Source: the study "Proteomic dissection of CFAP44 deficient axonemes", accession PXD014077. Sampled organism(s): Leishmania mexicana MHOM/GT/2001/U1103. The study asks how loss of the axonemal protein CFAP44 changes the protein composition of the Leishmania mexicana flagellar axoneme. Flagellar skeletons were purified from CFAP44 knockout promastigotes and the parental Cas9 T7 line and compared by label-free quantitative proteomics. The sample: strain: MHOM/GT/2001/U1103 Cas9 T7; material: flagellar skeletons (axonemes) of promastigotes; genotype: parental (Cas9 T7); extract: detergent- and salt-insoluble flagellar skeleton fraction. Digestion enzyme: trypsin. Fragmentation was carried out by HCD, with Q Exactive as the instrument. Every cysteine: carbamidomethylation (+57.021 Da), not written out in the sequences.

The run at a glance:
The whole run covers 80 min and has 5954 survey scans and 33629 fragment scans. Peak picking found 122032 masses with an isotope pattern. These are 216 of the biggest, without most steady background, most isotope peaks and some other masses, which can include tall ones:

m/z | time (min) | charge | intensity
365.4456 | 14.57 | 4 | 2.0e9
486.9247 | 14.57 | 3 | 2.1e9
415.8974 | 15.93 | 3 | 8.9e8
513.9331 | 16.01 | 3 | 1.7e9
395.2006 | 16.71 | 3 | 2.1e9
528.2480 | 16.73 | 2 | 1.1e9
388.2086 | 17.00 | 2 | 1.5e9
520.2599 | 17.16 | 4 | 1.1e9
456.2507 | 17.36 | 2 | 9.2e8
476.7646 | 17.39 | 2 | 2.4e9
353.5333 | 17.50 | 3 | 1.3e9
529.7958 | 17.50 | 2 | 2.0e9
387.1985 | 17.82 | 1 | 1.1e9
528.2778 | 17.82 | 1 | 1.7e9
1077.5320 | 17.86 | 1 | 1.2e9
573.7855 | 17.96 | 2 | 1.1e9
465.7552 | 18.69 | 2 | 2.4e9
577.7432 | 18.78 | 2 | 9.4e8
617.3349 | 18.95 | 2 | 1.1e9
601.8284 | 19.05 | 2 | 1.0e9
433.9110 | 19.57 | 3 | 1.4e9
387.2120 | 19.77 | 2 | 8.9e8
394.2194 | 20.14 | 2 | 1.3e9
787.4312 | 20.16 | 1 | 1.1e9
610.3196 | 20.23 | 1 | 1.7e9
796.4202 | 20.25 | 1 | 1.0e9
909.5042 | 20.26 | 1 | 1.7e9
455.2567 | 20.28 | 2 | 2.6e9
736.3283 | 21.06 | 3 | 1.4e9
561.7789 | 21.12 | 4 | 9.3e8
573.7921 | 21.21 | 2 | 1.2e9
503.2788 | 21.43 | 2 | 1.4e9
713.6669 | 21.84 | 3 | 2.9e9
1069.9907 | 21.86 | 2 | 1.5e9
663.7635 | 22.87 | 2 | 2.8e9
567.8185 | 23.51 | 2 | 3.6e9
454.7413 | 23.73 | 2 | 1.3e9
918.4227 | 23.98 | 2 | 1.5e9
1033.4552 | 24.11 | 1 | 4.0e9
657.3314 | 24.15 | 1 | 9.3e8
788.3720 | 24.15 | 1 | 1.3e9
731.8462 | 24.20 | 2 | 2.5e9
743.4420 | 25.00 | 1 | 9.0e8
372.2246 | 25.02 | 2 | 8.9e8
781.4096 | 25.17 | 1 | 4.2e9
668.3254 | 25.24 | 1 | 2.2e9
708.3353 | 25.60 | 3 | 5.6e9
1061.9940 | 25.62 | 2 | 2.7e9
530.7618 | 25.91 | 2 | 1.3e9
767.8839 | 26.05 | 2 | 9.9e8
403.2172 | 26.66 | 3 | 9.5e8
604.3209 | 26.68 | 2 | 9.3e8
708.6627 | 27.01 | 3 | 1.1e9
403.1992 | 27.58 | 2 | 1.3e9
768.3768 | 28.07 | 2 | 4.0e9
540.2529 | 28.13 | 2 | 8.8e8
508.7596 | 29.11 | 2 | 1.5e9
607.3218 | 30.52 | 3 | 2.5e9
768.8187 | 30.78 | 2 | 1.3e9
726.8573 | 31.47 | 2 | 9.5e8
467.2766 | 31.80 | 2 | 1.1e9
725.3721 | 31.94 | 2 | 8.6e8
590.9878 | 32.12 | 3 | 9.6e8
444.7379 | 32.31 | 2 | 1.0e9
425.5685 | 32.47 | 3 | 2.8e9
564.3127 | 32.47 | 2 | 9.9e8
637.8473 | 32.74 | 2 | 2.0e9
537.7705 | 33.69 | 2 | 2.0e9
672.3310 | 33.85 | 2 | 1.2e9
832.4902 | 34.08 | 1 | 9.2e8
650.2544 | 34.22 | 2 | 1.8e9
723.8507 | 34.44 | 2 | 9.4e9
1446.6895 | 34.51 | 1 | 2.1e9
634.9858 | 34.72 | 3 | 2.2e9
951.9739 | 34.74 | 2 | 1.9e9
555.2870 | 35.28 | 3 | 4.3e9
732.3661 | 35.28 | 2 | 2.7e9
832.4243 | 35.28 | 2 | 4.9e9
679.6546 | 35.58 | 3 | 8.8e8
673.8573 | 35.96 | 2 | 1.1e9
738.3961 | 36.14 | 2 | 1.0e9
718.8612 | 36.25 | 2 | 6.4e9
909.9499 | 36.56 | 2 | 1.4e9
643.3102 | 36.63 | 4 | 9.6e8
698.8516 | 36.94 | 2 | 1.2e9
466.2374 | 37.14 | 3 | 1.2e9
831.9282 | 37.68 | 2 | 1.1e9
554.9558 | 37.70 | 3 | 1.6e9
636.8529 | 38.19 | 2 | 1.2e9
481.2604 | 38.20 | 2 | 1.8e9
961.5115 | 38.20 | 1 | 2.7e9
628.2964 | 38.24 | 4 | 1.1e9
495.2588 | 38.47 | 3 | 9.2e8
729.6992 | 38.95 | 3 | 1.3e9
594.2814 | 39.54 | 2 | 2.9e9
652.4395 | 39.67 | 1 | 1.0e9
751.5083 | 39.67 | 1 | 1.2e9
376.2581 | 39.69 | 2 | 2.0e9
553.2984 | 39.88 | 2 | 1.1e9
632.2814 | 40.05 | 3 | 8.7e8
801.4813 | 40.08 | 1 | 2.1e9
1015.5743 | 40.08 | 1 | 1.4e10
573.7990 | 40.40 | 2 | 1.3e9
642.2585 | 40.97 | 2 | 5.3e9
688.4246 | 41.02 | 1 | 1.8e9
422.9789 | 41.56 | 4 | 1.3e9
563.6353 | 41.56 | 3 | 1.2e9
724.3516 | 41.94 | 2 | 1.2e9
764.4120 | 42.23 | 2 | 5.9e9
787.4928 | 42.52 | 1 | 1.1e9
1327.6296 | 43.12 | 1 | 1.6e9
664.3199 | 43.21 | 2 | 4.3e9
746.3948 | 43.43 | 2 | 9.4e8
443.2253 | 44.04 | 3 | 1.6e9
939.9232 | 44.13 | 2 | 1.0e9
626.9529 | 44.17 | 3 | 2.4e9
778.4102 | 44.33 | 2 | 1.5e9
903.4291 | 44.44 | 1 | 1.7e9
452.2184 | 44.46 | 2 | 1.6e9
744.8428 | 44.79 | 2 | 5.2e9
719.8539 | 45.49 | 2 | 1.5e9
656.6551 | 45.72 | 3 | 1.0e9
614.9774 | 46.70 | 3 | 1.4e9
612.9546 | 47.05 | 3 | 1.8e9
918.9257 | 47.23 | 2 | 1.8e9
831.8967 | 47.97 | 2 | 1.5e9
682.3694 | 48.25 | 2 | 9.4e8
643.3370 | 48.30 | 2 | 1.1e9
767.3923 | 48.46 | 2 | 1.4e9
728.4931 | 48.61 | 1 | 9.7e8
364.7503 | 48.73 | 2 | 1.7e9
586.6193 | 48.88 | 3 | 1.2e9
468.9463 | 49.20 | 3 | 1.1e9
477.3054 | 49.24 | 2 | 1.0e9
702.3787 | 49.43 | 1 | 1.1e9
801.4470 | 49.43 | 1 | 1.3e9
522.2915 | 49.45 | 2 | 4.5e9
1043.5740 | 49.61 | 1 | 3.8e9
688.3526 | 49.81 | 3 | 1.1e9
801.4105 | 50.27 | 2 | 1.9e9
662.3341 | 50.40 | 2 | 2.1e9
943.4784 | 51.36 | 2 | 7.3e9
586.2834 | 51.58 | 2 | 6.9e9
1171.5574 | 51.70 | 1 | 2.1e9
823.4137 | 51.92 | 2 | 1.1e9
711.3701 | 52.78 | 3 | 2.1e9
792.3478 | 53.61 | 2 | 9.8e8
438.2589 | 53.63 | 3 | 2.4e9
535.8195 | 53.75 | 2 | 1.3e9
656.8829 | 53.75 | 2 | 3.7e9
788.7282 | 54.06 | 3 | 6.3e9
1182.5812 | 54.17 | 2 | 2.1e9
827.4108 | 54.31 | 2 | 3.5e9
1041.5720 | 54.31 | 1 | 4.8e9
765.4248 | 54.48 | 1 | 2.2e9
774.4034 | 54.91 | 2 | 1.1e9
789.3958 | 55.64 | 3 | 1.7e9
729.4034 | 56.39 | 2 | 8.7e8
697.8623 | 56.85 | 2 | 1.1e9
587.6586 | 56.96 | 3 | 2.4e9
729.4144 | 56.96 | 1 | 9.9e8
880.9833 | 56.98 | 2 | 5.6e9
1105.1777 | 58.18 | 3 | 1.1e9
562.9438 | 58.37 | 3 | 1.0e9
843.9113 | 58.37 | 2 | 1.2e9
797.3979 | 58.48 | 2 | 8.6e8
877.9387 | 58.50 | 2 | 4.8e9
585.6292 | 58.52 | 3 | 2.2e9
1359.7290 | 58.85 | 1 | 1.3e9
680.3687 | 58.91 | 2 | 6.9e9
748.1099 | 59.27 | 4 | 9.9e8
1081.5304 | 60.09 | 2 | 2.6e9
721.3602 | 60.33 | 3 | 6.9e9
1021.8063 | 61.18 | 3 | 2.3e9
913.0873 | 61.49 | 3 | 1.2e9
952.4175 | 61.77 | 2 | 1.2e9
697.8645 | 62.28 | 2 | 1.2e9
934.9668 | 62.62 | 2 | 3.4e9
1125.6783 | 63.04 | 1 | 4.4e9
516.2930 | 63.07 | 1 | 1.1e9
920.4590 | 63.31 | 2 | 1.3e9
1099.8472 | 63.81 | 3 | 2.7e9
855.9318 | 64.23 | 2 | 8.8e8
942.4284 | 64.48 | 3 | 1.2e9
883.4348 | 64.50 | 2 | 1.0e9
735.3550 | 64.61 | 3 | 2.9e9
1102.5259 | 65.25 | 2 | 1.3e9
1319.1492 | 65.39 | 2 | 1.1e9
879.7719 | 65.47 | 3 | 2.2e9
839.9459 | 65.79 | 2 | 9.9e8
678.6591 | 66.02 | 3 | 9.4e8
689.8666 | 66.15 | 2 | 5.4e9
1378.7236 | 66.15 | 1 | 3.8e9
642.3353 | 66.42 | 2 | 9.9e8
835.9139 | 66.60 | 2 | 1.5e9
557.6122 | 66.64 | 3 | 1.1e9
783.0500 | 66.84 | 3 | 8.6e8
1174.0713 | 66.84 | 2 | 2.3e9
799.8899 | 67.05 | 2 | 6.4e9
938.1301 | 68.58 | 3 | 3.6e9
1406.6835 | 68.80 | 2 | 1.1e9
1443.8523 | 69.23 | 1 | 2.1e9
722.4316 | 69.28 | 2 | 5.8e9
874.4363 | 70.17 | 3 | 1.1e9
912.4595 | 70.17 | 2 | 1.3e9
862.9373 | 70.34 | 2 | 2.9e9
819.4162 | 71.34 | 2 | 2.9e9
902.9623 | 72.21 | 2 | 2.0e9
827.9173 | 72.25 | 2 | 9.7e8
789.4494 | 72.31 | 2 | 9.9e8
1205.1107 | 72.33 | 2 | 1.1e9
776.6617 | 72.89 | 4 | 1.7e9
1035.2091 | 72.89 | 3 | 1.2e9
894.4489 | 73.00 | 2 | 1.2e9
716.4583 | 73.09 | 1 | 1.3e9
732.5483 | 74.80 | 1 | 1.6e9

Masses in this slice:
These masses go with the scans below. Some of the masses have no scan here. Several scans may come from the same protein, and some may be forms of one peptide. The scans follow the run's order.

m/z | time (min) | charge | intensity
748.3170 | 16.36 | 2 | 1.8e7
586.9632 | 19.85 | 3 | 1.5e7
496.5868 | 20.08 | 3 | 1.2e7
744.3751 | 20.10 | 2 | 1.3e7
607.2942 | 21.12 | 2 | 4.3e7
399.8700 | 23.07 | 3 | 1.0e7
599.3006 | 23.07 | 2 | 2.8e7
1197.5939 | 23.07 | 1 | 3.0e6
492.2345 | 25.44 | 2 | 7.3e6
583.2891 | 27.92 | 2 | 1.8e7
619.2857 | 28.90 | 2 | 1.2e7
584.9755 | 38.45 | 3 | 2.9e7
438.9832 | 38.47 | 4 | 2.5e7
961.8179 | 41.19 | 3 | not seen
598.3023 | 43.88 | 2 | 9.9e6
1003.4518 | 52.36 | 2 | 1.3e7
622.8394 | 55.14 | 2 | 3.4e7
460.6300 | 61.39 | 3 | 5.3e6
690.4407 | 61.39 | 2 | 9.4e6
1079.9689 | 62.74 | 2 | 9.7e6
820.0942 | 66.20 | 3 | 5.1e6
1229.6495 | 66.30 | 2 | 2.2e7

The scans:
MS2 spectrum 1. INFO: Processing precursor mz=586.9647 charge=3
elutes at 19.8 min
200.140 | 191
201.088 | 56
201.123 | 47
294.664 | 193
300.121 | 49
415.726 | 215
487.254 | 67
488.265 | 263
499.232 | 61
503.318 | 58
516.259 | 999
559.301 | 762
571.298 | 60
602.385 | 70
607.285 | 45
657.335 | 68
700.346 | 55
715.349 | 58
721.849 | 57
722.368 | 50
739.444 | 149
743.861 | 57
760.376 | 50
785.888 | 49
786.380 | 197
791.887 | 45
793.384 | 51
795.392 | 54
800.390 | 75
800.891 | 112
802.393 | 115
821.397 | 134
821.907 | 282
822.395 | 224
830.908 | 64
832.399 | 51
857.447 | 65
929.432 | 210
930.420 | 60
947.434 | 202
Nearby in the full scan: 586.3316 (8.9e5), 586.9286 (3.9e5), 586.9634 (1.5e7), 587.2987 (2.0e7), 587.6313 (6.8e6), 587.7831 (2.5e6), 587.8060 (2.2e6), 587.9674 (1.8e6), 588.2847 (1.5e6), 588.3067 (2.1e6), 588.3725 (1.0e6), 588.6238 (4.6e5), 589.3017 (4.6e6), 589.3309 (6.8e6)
Fragment ions: y(5)^2 = 294.664, y(7)^2 +IE = 415.726, b(8) = 929.432, y(5)-NH3 = 571.298, y(6)-NH3 = 700.346, y(11)-NH3^2 = 657.335, y(12)-NH3^2 = 721.849, y(13)-H2O^2 = 785.888, y(13)-NH3^2 = 786.380, y(14)-H2O^2 = 821.397, y(14)-NH3^2 = 821.907
Plausible peptides: {"VAEETQRDIEAARDR": 0.60}
Protein: Dynein heavy chain (LMXM_26_1020, E9AY81), if the peptide is right

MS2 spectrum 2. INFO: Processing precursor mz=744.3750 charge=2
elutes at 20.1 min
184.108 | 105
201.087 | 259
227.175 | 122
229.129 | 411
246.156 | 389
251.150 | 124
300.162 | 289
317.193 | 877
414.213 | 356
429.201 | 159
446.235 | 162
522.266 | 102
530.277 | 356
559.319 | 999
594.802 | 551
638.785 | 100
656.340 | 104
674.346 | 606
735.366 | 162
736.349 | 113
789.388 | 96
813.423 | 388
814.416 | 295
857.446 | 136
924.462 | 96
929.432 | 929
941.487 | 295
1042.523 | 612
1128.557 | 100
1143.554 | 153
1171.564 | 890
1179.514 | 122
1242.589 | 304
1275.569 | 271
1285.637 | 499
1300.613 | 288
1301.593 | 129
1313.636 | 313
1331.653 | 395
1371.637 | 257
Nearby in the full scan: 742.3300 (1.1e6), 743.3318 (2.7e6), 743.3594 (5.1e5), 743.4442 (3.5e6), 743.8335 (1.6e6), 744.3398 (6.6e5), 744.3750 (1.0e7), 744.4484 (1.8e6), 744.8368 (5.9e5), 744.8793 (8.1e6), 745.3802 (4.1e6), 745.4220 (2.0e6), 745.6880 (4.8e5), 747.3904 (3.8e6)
Fragment ions: y(2) +AR = 246.156, y(3) +A = 317.193, y(4) +E = 446.235, y(5) +I = 559.319, y(6) +D = 674.346, y(9)^2 +TQR = 530.277, y(10)^2 +E = 594.802, b(4) = 429.201, b(8) = 929.432, b(9) +I = 1042.523, b(10) +E = 1171.564, b(11) +A = 1242.589, b(12) +A = 1313.636, y(2)-NH3 = 229.129, y(3)-NH3 = 300.162, y(6)-H2O = 656.340, y(7)-NH3 = 813.423, y(8)-NH3 = 941.487, y(11)-NH3 = 1300.613, y(12)-NH3 = 1371.637, a(12) = 1285.637, parent-H2O^2 = 735.366, internal AE = 201.087
Plausible peptides: {"VAEETQRDIEAAR": 0.99}
Protein: Dynein heavy chain (LMXM_26_1020, E9AY81)

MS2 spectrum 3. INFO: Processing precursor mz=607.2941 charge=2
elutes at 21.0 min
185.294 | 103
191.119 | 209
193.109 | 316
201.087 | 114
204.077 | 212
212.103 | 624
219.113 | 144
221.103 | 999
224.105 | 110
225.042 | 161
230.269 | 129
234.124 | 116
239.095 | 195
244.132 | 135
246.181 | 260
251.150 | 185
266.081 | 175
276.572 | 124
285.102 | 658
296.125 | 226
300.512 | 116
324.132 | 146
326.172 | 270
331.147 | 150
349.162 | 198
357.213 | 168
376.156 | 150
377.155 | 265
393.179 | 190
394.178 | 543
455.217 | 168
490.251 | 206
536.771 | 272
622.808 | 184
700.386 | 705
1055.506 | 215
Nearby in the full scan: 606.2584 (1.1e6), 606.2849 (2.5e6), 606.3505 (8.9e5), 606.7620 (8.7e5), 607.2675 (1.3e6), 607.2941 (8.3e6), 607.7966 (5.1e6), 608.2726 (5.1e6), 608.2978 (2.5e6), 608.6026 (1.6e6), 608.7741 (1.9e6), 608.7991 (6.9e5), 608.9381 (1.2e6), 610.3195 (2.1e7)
Fragment ions: y(2) +VK = 246.181, y(4) +DE = 490.251, y(6) +PI = 700.386, b(2) +M(ox)H = 285.102, y(3)-H2O = 357.213, b(2)-CH4SO = 221.103, b(3)-CH4SO = 349.162, internal PID = 326.172, internal PIDE = 455.217
Plausible peptides: {"M(ox)HQTPIDEVK": 0.90}
Protein: Dynein heavy chain (LMXM_26_1020, E9AY81)

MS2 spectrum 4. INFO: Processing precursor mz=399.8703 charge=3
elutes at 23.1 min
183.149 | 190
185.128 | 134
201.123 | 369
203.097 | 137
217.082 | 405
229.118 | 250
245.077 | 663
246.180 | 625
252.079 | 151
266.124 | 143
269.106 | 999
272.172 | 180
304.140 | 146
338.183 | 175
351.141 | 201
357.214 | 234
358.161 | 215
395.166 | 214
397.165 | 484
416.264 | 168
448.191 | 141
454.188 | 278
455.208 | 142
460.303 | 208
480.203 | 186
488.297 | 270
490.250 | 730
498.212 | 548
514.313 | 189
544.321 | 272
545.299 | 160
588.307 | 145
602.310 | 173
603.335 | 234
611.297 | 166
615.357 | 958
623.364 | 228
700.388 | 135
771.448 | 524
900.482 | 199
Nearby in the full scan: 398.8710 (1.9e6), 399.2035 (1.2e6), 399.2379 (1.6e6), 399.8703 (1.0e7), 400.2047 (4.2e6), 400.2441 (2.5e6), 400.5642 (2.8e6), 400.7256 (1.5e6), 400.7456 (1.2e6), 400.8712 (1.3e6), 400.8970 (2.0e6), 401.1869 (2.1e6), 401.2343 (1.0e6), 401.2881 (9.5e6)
Against scan 3, this peptide measures about 15.98 Da lighter. The peaks in common include that scan's y(2), y(4) and y(6).
Fragment ions: y(2) +VK = 246.180, y(4) +DE = 490.250, y(5) +I = 603.335, y(6) +P = 700.388, b(2) +MH = 269.106, b(3) +Q = 397.165, b(4) +T = 498.212, y(3)-H2O = 357.214, b(4)-H2O = 480.203, internal IDE = 358.161
Plausible peptides: {"MHQTPIDEVK": 0.99}
Protein: Dynein heavy chain (LMXM_26_1020, E9AY81)

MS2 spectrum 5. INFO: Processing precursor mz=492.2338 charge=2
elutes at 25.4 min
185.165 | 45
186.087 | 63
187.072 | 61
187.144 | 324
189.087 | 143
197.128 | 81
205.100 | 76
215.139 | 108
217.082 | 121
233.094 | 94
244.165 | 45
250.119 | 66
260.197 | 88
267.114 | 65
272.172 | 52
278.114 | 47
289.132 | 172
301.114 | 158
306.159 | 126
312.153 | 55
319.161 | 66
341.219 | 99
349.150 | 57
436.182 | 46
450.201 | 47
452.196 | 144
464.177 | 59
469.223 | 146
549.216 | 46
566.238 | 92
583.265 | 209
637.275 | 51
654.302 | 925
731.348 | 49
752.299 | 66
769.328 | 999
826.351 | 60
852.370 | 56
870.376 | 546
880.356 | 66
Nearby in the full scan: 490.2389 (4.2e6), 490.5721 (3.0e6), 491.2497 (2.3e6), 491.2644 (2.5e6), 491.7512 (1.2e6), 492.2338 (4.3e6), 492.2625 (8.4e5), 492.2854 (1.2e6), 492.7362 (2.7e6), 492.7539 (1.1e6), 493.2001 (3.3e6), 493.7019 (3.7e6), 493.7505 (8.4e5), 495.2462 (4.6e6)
Fragment ions: y(2) +MR = 306.159, y(3) +Y = 469.223, y(4) +N = 583.265, y(5) +A = 654.302, y(6) +D = 769.328, y(7) +T = 870.376, b(2) +LT = 215.139, y(2)-NH3 = 289.132, y(3)-NH3 = 452.196, y(4)-NH3 = 566.238, y(5)-NH3 = 637.275, y(6)-NH3 = 752.299, y(7)-H2O = 852.370, b(2)-H2O = 197.128, b(3)-H2O = 312.153, a(2) = 187.144, internal AN = 186.087, internal DA = 187.072, internal TD-CO = 189.087, internal TD = 217.082, internal NY-CO = 250.119, internal NY = 278.114, internal DAN = 301.114, internal ANY = 349.150, internal DANY = 464.177
Plausible peptides: {"LTDANYMR": 0.99}
Protein: Dynein heavy chain (LMXM_26_1020, E9AY81)

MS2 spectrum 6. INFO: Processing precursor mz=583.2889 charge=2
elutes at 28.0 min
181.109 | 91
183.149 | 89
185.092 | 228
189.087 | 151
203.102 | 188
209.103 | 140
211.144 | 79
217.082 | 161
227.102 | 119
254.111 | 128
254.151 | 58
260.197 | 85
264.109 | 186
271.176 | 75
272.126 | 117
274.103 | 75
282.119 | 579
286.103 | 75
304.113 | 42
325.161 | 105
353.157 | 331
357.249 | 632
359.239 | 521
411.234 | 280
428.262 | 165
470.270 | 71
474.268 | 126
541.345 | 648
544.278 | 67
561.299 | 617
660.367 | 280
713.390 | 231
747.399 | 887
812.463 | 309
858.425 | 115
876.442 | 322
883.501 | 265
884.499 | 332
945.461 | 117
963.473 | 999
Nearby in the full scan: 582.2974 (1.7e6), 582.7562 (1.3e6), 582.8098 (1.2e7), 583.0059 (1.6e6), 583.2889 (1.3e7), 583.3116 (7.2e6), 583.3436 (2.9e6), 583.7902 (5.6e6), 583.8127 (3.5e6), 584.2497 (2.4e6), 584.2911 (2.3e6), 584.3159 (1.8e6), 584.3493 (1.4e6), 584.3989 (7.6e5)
Fragment ions: y(3) +ALR = 359.239, y(4) +D = 474.268, y(5) +S = 561.299, y(6) +V = 660.367, y(7) +S = 747.399, y(8) +E = 876.442, y(9) +S = 963.473, b(2) +TT = 203.102, y(2)-NH3 = 271.176, y(5)-NH3 = 544.278, y(8)-H2O = 858.425, y(9)-H2O = 945.461, b(2)-H2O = 185.092, b(3)-H2O = 272.126, internal TS = 189.087, internal SE = 217.082, internal SDA = 274.103, internal SES-H2O = 286.103, internal SES = 304.113
Plausible peptides: {"TTSESVSDALR": 0.99}
Protein: Dynein heavy chain (LMXM_26_1020, E9AY81)
Probably mixed in: SGHAVGDIPGVR, charge 2, m/z 582.81; its peaks: b(3) = 282.119, b(4) = 353.157, y(4) = 428.262, y(5) = 541.345, y(7) = 713.390, y(8) = 812.463, y(9) = 883.501

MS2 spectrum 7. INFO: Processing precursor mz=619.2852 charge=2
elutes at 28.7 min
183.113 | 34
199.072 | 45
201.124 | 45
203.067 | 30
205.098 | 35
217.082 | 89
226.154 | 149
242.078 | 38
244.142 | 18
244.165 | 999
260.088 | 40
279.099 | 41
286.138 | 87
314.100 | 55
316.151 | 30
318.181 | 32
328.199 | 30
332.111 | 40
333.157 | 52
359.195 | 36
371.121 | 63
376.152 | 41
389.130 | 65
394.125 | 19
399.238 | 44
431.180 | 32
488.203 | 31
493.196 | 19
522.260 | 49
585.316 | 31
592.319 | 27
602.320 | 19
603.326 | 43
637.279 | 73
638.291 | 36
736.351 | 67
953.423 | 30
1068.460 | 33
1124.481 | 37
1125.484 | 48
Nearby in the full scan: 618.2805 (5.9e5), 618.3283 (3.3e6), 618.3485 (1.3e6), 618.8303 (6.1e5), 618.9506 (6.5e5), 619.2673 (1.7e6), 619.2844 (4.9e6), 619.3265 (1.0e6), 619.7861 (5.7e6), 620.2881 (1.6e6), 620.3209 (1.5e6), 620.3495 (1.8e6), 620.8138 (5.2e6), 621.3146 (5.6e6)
Fragment ions: y(2) +PK = 244.165, y(3) +D = 359.195, y(4) +Y = 522.260, y(5) +D = 637.279, y(6) +V = 736.351, y(10) = 1124.481, b(3) +LGD = 286.138, y(2)-H2O = 226.154, internal SE-H2O = 199.072, internal DS = 203.067, internal SE = 217.082, internal GDS-H2O = 242.078, internal GDS = 260.088, internal DY = 279.099, internal DSE-H2O = 314.100, internal SEV = 316.151, internal DSE = 332.111, internal YDP = 376.152, internal GDSE = 389.130, internal DYD = 394.125, internal DSEV = 431.180, internal VDYD = 493.196, y(10)+i = 1125.484
Plausible peptides: {"LGDSEVDYDPK": 0.99}
Protein: Dynein heavy chain (LMXM_26_1020, E9AY81)

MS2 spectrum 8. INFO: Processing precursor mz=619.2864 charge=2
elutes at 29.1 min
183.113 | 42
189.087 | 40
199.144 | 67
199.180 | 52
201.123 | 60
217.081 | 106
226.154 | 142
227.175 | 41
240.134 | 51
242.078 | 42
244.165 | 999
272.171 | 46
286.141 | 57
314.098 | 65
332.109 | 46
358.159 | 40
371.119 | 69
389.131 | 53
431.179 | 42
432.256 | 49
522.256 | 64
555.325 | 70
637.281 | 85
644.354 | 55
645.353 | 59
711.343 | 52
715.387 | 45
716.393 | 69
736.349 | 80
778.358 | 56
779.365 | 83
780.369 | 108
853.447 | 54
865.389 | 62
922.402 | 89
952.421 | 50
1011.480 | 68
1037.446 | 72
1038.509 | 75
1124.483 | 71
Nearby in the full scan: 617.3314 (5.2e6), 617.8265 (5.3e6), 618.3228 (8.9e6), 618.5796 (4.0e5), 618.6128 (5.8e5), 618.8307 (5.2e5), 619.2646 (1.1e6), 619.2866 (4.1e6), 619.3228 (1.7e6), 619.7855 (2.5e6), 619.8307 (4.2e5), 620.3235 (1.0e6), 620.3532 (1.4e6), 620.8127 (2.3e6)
Same precursor as scan 7 and at about the same time. Recurring here: scan 7's b(3), y(2), y(4), y(5), y(6) and y(10).
Fragment ions: y(2) +PK = 244.165, y(4) +YD = 522.256, y(5) +D = 637.281, y(6) +V = 736.349, y(7) +E = 865.389, y(8) +S = 952.421, y(10) +GD = 1124.483, b(3) +LGD = 286.141, y(2)-H2O = 226.154, internal SE-CO = 189.087, internal SE = 217.081, internal DSE-H2O = 314.098, internal DSE = 332.109, internal GDSE = 389.131, internal DSEV = 431.179
Plausible peptides: {"LGDSEVDYDPK": 0.99}
Protein: Dynein heavy chain (LMXM_26_1020, E9AY81)

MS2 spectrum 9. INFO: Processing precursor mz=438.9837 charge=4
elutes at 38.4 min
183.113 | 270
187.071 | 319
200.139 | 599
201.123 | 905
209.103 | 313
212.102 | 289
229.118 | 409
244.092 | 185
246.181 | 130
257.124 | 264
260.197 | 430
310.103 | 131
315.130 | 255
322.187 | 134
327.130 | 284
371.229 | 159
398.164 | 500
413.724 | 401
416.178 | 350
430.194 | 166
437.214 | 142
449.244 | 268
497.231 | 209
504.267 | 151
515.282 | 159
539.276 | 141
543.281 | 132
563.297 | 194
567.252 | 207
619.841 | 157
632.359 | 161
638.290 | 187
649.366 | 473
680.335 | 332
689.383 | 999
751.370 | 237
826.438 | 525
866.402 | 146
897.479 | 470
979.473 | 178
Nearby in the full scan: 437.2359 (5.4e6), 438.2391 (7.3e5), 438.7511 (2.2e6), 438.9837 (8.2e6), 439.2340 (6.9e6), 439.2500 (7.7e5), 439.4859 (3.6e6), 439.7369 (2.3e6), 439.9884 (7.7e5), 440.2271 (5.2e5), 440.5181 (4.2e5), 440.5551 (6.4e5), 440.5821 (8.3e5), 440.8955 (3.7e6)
Fragment ions: y(2) +LK = 260.197, y(4) +DE = 504.267, y(5) +K = 632.359, y(6) +G = 689.383, y(7) +H = 826.438, y(7)^2 = 413.724, y(8) +A = 897.479, y(8)^2 = 449.244, y(10)^2 +DI = 563.297, y(11)^2 +L = 619.841, b(2) +AD = 187.071, b(3) +Q = 315.130, b(4) +T = 416.178, y(3)-H2O = 371.229, b(4)-H2O = 398.164, b(5)-H2O = 497.231, internal TV-H2O = 183.113, internal TV = 201.123, internal AH = 209.103, internal LD = 229.118, internal DQ = 244.092, internal IAH = 322.187, internal GKDE = 430.194, internal DIAH = 437.214
Plausible peptides: {"ADQTVLDIAHGKDELK": 0.99}
Protein: Dynein heavy chain (LMXM_26_1020, E9AY81)

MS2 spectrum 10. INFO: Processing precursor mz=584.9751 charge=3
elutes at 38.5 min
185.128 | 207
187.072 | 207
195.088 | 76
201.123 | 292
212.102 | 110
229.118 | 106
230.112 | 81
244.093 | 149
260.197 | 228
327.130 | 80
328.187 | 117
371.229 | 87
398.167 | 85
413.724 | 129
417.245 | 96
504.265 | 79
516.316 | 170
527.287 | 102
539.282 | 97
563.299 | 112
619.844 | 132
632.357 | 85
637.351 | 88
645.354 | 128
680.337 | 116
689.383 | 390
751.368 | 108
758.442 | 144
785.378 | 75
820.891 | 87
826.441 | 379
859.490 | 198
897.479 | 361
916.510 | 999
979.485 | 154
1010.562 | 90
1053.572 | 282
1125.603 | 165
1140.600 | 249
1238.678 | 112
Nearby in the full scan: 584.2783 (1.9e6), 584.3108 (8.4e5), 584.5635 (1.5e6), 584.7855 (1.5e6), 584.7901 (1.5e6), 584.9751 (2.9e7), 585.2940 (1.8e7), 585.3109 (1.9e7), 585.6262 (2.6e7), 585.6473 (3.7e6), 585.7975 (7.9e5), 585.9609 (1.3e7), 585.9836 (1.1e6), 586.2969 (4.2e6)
The same neutral mass as scan 9, in a different charge state and at about the same time. Shared peaks include that scan's y(4), y(5), y(6), y(7), y(7)^2, y(8), y(10)^2 and y(11)^2.
Fragment ions: y(2) +LK = 260.197, y(4) +DE = 504.265, y(5) +K = 632.357, y(6) +G = 689.383, y(7) +H = 826.441, y(7)^2 = 413.724, y(8) +A = 897.479, y(9) +I = 1010.562, y(10)^2 +D = 563.299, y(11) +L = 1238.678, y(11)^2 = 619.844, b(2) +AD = 187.072, y(3)-H2O = 371.229, b(4)-H2O = 398.167, internal VLD = 328.187
Plausible peptides: {"ADQTVLDIAHGKDELK": 0.99}
Protein: Dynein heavy chain (LMXM_26_1020, E9AY81)
Probably mixed in: IAADNESHGTLEVLER, charge 3, m/z 585.29; its peaks: b(2) = 185.128, y(3) = 417.245, y(4) = 516.316, y(5) = 645.354, y(6) = 758.442, y(7) = 859.490, y(8) = 916.510, y(9) = 1053.572, y(10) = 1140.600

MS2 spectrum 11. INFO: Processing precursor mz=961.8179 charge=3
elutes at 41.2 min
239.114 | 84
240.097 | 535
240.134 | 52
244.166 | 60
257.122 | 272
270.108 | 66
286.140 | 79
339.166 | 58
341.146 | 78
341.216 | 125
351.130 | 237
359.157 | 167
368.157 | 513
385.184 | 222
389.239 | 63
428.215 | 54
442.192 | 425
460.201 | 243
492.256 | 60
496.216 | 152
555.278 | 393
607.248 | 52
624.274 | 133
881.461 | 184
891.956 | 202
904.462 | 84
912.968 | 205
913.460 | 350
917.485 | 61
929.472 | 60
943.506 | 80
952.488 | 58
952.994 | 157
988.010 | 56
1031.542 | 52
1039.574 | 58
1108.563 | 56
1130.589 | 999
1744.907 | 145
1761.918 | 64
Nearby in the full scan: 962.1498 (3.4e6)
Fragment ions: y(18) = 1761.918, y(18)^2 = 881.461, y(20)^2 +AA = 952.488, y(21)^2 +A = 988.010, y(22)^2 +S = 1031.542, y(24)^2 +PT = 1130.589, b(2) +(pyro)-QQ = 240.097, b(3) +Q = 368.157, b(4) +Q = 496.216, b(5) +Q = 624.274, y(18)-NH3 = 1744.907, y(20)-H2O^2 = 943.506, b(3)-NH3 = 351.130, b(5)-NH3 = 607.248, internal AAP = 240.134, internal QQ = 257.122, internal PTS = 286.140, internal QQQ = 385.184, internal PTSAA = 428.215
Plausible peptides: {"(pyro)-QQQQQPTSAAAPASAATSTTAIAAGPYRR": 0.90}
Protein: Ribosomal protein L30 ferredoxin-like fold domain-containing protein (LMXM_04_0860, E9AK69)

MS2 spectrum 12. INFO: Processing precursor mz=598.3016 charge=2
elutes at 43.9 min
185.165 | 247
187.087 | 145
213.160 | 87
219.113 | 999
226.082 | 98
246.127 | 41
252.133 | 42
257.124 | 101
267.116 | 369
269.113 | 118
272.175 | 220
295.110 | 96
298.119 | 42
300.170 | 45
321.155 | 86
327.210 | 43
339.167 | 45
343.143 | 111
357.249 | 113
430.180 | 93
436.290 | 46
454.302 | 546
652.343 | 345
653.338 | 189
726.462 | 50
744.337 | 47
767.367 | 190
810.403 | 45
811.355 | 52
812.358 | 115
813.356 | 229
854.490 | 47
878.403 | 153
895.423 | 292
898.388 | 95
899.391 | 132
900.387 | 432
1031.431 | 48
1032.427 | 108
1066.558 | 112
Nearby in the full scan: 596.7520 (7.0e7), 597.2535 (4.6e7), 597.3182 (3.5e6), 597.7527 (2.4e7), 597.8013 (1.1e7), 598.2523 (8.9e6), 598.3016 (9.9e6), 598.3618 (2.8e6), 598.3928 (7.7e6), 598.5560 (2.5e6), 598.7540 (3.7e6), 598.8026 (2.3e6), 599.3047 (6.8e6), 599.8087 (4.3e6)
Fragment ions: y(6) = 652.343, y(7) +D = 767.367, y(8) +Q = 895.423, b(2) +LW = 300.170, y(8)-NH3 = 878.403, a(2) = 272.175
Plausible peptides: {"LWQDGGYLSR via the M+1 peak": 0.80}
Protein: Dynein heavy chain (LMXM_26_1020, E9AY81), if the peptide is right

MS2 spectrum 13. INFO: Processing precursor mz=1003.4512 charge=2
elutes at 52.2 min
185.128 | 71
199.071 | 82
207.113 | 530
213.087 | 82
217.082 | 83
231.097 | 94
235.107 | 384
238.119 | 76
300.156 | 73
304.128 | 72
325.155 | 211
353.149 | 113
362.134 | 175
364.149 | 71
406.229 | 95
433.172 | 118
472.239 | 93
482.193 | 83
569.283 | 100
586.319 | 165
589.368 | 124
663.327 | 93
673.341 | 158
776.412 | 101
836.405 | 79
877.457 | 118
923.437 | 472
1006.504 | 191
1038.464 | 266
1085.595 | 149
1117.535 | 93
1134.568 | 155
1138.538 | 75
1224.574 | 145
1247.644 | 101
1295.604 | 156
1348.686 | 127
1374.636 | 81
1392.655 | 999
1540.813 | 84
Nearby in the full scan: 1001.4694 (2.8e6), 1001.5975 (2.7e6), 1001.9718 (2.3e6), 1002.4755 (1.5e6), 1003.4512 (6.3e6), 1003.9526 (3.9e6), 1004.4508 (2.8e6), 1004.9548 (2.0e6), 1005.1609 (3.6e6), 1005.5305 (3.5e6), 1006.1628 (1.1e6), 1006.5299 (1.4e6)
Fragment ions: y(5) = 673.341, y(6) +Y = 836.405, y(7) +S = 923.437, y(8) +D = 1038.464, y(10) +SV = 1224.574, y(11) +A = 1295.604, y(12) +P = 1392.655, b(2) +AY = 235.107, b(3) +E = 364.149, y(4)-NH3 = 569.283, y(12)-H2O = 1374.636, b(4)-H2O = 433.172, a(2) = 207.113, internal ES-H2O = 199.071, internal ES = 217.082
Plausible peptides: {"AYESYPASVDSYSPWQR": 0.99}
Protein: Dynein heavy chain (LMXM_26_1020, E9AY81)
Probably mixed in: LADTEETLQETLQETSAK, charge 2, m/z 1003.99; its peaks: b(2) = 185.128, b(3) = 300.156, y(4) = 406.229, y(6) = 663.327, y(7) = 776.412, y(8) = 877.457, y(9) = 1006.504, y(10) = 1134.568, y(11) = 1247.644

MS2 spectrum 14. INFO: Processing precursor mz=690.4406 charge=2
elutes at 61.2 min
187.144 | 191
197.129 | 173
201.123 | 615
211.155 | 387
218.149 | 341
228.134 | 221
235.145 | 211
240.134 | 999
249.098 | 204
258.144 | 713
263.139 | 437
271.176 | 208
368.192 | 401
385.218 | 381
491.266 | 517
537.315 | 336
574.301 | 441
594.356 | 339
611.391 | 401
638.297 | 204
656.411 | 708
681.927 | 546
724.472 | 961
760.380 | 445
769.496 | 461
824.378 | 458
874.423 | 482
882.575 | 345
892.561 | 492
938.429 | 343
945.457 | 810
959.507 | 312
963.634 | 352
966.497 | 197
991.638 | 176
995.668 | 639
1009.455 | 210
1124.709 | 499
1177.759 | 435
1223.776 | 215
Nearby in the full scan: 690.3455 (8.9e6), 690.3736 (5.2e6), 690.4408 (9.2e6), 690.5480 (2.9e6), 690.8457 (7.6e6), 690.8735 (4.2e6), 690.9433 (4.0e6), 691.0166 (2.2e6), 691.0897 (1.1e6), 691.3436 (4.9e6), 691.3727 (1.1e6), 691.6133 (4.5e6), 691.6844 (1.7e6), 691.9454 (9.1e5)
Fragment ions: y(6) = 656.411, y(7) +L = 769.496, y(8) +L = 882.575, y(9) +I = 995.668, y(10) +E = 1124.709, y(11) +V = 1223.776, b(3) +RVE = 385.218, b(5) +IL = 611.391, b(6) +L = 724.472, b(8) +PA = 892.561, b(9) +V = 991.638, y(2)-NH3 = 271.176, b(3)-NH3 = 368.192, b(5)-NH3 = 594.356, a(9) = 963.634, parent-NH3^2 = 681.927, internal VT = 201.123
Plausible peptides: {"RVEILLPAVTLR": 0.99}
Protein: Dynein heavy chain (LMXM_26_1020, E9AY81)

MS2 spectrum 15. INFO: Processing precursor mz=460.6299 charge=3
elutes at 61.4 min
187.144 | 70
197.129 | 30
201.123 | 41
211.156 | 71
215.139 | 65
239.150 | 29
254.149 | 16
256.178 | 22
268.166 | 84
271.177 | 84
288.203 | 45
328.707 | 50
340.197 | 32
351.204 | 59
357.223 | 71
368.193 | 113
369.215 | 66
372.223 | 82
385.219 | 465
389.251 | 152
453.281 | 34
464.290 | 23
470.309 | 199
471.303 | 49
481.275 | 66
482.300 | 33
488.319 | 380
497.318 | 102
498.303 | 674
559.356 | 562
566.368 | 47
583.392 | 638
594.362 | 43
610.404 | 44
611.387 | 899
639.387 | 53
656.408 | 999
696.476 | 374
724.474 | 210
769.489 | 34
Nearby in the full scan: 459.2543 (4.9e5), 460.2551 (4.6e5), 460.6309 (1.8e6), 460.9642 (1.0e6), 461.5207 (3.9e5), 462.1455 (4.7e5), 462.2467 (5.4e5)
The same neutral mass as scan 14, at another charge and at about the same time. Shared peaks include that scan's b(3), b(5), b(6), y(6) and y(7).
Fragment ions: y(2) +LR = 288.203, y(3) +T = 389.251, y(4) +V = 488.319, y(5) +A = 559.356, y(6) +P = 656.408, y(6)^2 = 328.707, y(7) +L = 769.489, b(2) +RV = 256.178, b(3) +E = 385.219, b(4) +I = 498.303, b(5) +L = 611.387, b(6) +L = 724.474, y(2)-NH3 = 271.177, y(3)-NH3 = 372.223, y(4)-H2O = 470.309, y(6)-NH3 = 639.387, b(2)-NH3 = 239.150, b(3)-NH3 = 368.193, b(4)-NH3 = 481.275, b(5)-NH3 = 594.362, a(3) = 357.223, a(5) = 583.392, a(6) = 696.476, internal TL-CO = 187.144, internal TL-H2O = 197.129, internal VT = 201.123, internal TL = 215.139, internal PAV = 268.166, internal PAVT = 369.215, internal PAVTL = 482.300
Plausible peptides: {"RVEILLPAVTLR": 0.99}
Protein: Dynein heavy chain (LMXM_26_1020, E9AY81)

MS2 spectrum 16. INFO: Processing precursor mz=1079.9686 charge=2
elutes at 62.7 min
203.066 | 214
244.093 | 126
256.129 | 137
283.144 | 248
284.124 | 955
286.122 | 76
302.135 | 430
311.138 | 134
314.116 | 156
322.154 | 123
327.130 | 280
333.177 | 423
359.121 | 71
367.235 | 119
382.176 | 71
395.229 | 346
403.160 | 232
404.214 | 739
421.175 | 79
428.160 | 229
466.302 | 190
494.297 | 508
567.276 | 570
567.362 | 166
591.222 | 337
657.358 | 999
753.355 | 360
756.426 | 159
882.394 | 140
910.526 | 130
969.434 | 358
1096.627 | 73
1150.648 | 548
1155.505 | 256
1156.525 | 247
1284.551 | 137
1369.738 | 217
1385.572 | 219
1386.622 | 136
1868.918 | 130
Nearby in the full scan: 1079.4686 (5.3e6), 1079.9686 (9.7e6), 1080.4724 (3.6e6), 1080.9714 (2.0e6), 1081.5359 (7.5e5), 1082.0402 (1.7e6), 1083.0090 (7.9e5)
Fragment ions: y(3) +GEK = 333.177, y(4) +A = 404.214, y(5) +Y = 567.276, y(6) +W = 753.355, y(7) +E = 882.394, y(8) +S = 969.434, y(9) +W = 1155.505, y(10) +E = 1284.551, b(2) +DS = 203.066, b(3) +V = 302.135, b(3)-H2O = 284.124, internal NE = 244.093, internal DNE = 359.121, internal EWS = 403.160, internal YAGE = 421.175
Plausible peptides: {"DSVIDNETEWSEWYAGEK via the M+1 peak": 0.98}
Protein: Dynein heavy chain (LMXM_26_1020, E9AY81)

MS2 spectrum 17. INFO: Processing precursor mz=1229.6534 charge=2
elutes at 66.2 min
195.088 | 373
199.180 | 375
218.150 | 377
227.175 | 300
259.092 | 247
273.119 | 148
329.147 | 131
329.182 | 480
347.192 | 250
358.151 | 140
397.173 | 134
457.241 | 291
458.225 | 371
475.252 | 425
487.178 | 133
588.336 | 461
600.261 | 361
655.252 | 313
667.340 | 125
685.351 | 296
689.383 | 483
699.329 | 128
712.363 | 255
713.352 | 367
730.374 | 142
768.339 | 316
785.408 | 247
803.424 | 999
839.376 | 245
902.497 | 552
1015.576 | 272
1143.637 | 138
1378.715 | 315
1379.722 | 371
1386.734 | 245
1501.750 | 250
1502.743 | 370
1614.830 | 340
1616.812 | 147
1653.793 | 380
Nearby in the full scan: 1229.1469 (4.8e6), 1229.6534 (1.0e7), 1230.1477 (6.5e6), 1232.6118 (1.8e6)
Fragment ions: y(2) +AK = 218.150, y(3) +E = 347.192, y(4) +Q = 475.252, y(5) +L = 588.336, y(6) +T = 689.383, y(7) +N = 803.424, y(8) +V = 902.497, y(9) +L = 1015.576, y(10) +Q = 1143.637, y(12) +NE = 1386.734, y(13) +D = 1501.750, y(14) +L = 1614.830, b(2) +LL = 227.175, b(8) = 730.374, y(3)-H2O = 329.182, y(4)-H2O = 457.241, y(4)-NH3 = 458.225, y(7)-H2O = 785.408, y(12)-NH3^2 = 685.351, b(8)-H2O = 712.363, b(8)-NH3 = 713.352, a(2) = 199.180, internal TGN = 273.119, internal QEA = 329.147, internal DNEQ = 487.178, y(13)+i = 1502.743
Plausible peptides: {"LLGSSTGNILDNEQLVNTLQEAK via the M+1 peak": 0.99}
Protein: Dynein heavy chain (LMXM_26_1020, E9AY81)

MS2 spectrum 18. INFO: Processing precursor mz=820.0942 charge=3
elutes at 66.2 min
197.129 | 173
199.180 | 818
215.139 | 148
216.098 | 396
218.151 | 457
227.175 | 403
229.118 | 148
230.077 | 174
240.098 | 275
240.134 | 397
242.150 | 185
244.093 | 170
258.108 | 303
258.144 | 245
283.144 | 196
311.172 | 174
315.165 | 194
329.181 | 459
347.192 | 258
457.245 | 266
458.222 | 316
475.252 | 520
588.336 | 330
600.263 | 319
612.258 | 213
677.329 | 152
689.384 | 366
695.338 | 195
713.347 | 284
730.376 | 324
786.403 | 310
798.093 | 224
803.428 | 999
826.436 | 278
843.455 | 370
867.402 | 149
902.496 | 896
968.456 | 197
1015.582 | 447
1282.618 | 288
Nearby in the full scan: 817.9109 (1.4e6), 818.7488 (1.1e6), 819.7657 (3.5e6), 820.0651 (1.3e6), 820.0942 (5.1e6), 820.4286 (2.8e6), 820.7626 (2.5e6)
Fragment ions: y(2) +AK = 218.151, y(3) +E = 347.192, y(4) +Q = 475.252, y(5) +L = 588.336, y(6) +T = 689.384, y(7) +N = 803.428, y(8) +V = 902.496, y(9) +L = 1015.582, b(2) +LL = 227.175, b(8) = 730.376, b(9) +I = 843.455, y(3)-H2O = 329.181, y(4)-H2O = 457.245, y(4)-NH3 = 458.222, y(7)-NH3 = 786.403, b(8)-NH3 = 713.347, b(9)-NH3 = 826.436, a(2) = 199.180, internal TL-H2O = 197.129, internal TL = 215.139, internal NT = 216.098, internal LD = 229.118, internal EQ-H2O = 240.098, internal LGS-H2O = 240.134, internal QL = 242.150, internal EQ = 258.108, internal LGS = 258.144, internal VNT = 315.165
Plausible peptides: {"LLGSSTGNILDN(deam)EQLVNTLQEAK": 0.75, "LLGSSTGNILDNEQ(deam)LVNTLQEAK": 0.10, "LLGSSTGNILDNEQLVNTLQEAK via the M+1 peak": 0.05}
Protein: Dynein heavy chain (LMXM_26_1020, E9AY81)

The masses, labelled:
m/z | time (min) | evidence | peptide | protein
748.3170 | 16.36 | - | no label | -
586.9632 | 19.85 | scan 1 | VAEETQRDIEAARDR (uncertain) | Dynein heavy chain (E9AY81), if the peptide is right
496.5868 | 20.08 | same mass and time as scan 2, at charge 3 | VAEETQRDIEAAR | Dynein heavy chain (E9AY81)
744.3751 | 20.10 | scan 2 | VAEETQRDIEAAR | Dynein heavy chain (E9AY81)
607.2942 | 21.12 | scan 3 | M(ox)HQTPIDEVK | Dynein heavy chain (E9AY81)
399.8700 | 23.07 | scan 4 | MHQTPIDEVK | Dynein heavy chain (E9AY81)
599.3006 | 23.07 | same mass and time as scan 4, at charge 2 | MHQTPIDEVK | Dynein heavy chain (E9AY81)
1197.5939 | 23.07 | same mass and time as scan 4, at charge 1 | MHQTPIDEVK | Dynein heavy chain (E9AY81)
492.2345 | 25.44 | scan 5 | LTDANYMR | Dynein heavy chain (E9AY81)
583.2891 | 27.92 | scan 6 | TTSESVSDALR | Dynein heavy chain (E9AY81)
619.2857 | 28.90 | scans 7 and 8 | LGDSEVDYDPK | Dynein heavy chain (E9AY81)
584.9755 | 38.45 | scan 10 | ADQTVLDIAHGKDELK | Dynein heavy chain (E9AY81)
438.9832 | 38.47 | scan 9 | ADQTVLDIAHGKDELK | Dynein heavy chain (E9AY81)
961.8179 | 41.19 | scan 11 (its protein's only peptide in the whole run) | (pyro)-QQQQQPTSAAAPASAATSTTAIAAGPYRR | Ribosomal protein L30 ferredoxin-like fold domain-containing protein (E9AK69) (rests on one peptide)
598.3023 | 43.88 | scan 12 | LWQDGGYLSR via the M+1 peak (uncertain) | Dynein heavy chain (E9AY81), if the peptide is right
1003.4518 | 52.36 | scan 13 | AYESYPASVDSYSPWQR | Dynein heavy chain (E9AY81)
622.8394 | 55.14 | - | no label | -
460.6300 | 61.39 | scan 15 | RVEILLPAVTLR | Dynein heavy chain (E9AY81)
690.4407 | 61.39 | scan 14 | RVEILLPAVTLR | Dynein heavy chain (E9AY81)
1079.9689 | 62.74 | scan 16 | DSVIDNETEWSEWYAGEK via the M+1 peak | Dynein heavy chain (E9AY81)
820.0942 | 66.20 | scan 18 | LLGSSTGNILDN(deam)EQLVNTLQEAK (modification uncertain) | Dynein heavy chain (E9AY81)
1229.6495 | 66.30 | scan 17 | LLGSSTGNILDNEQLVNTLQEAK via the M+1 peak | Dynein heavy chain (E9AY81)

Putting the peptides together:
- Scans 2, 3, 4, 5, 6, 7, 8, 9, 10, 13, 14, 15, 16, 17 and 18: 10 peptides of Dynein heavy chain (LMXM_26_1020, E9AY81). These scans cover residues 3022-3029, 3073-3083, 3137-3152, 3161-3207, 3261-3272, 3356-3390 and 3910-3919 of its 4045 residues. Scans 1 and 12 may belong here too.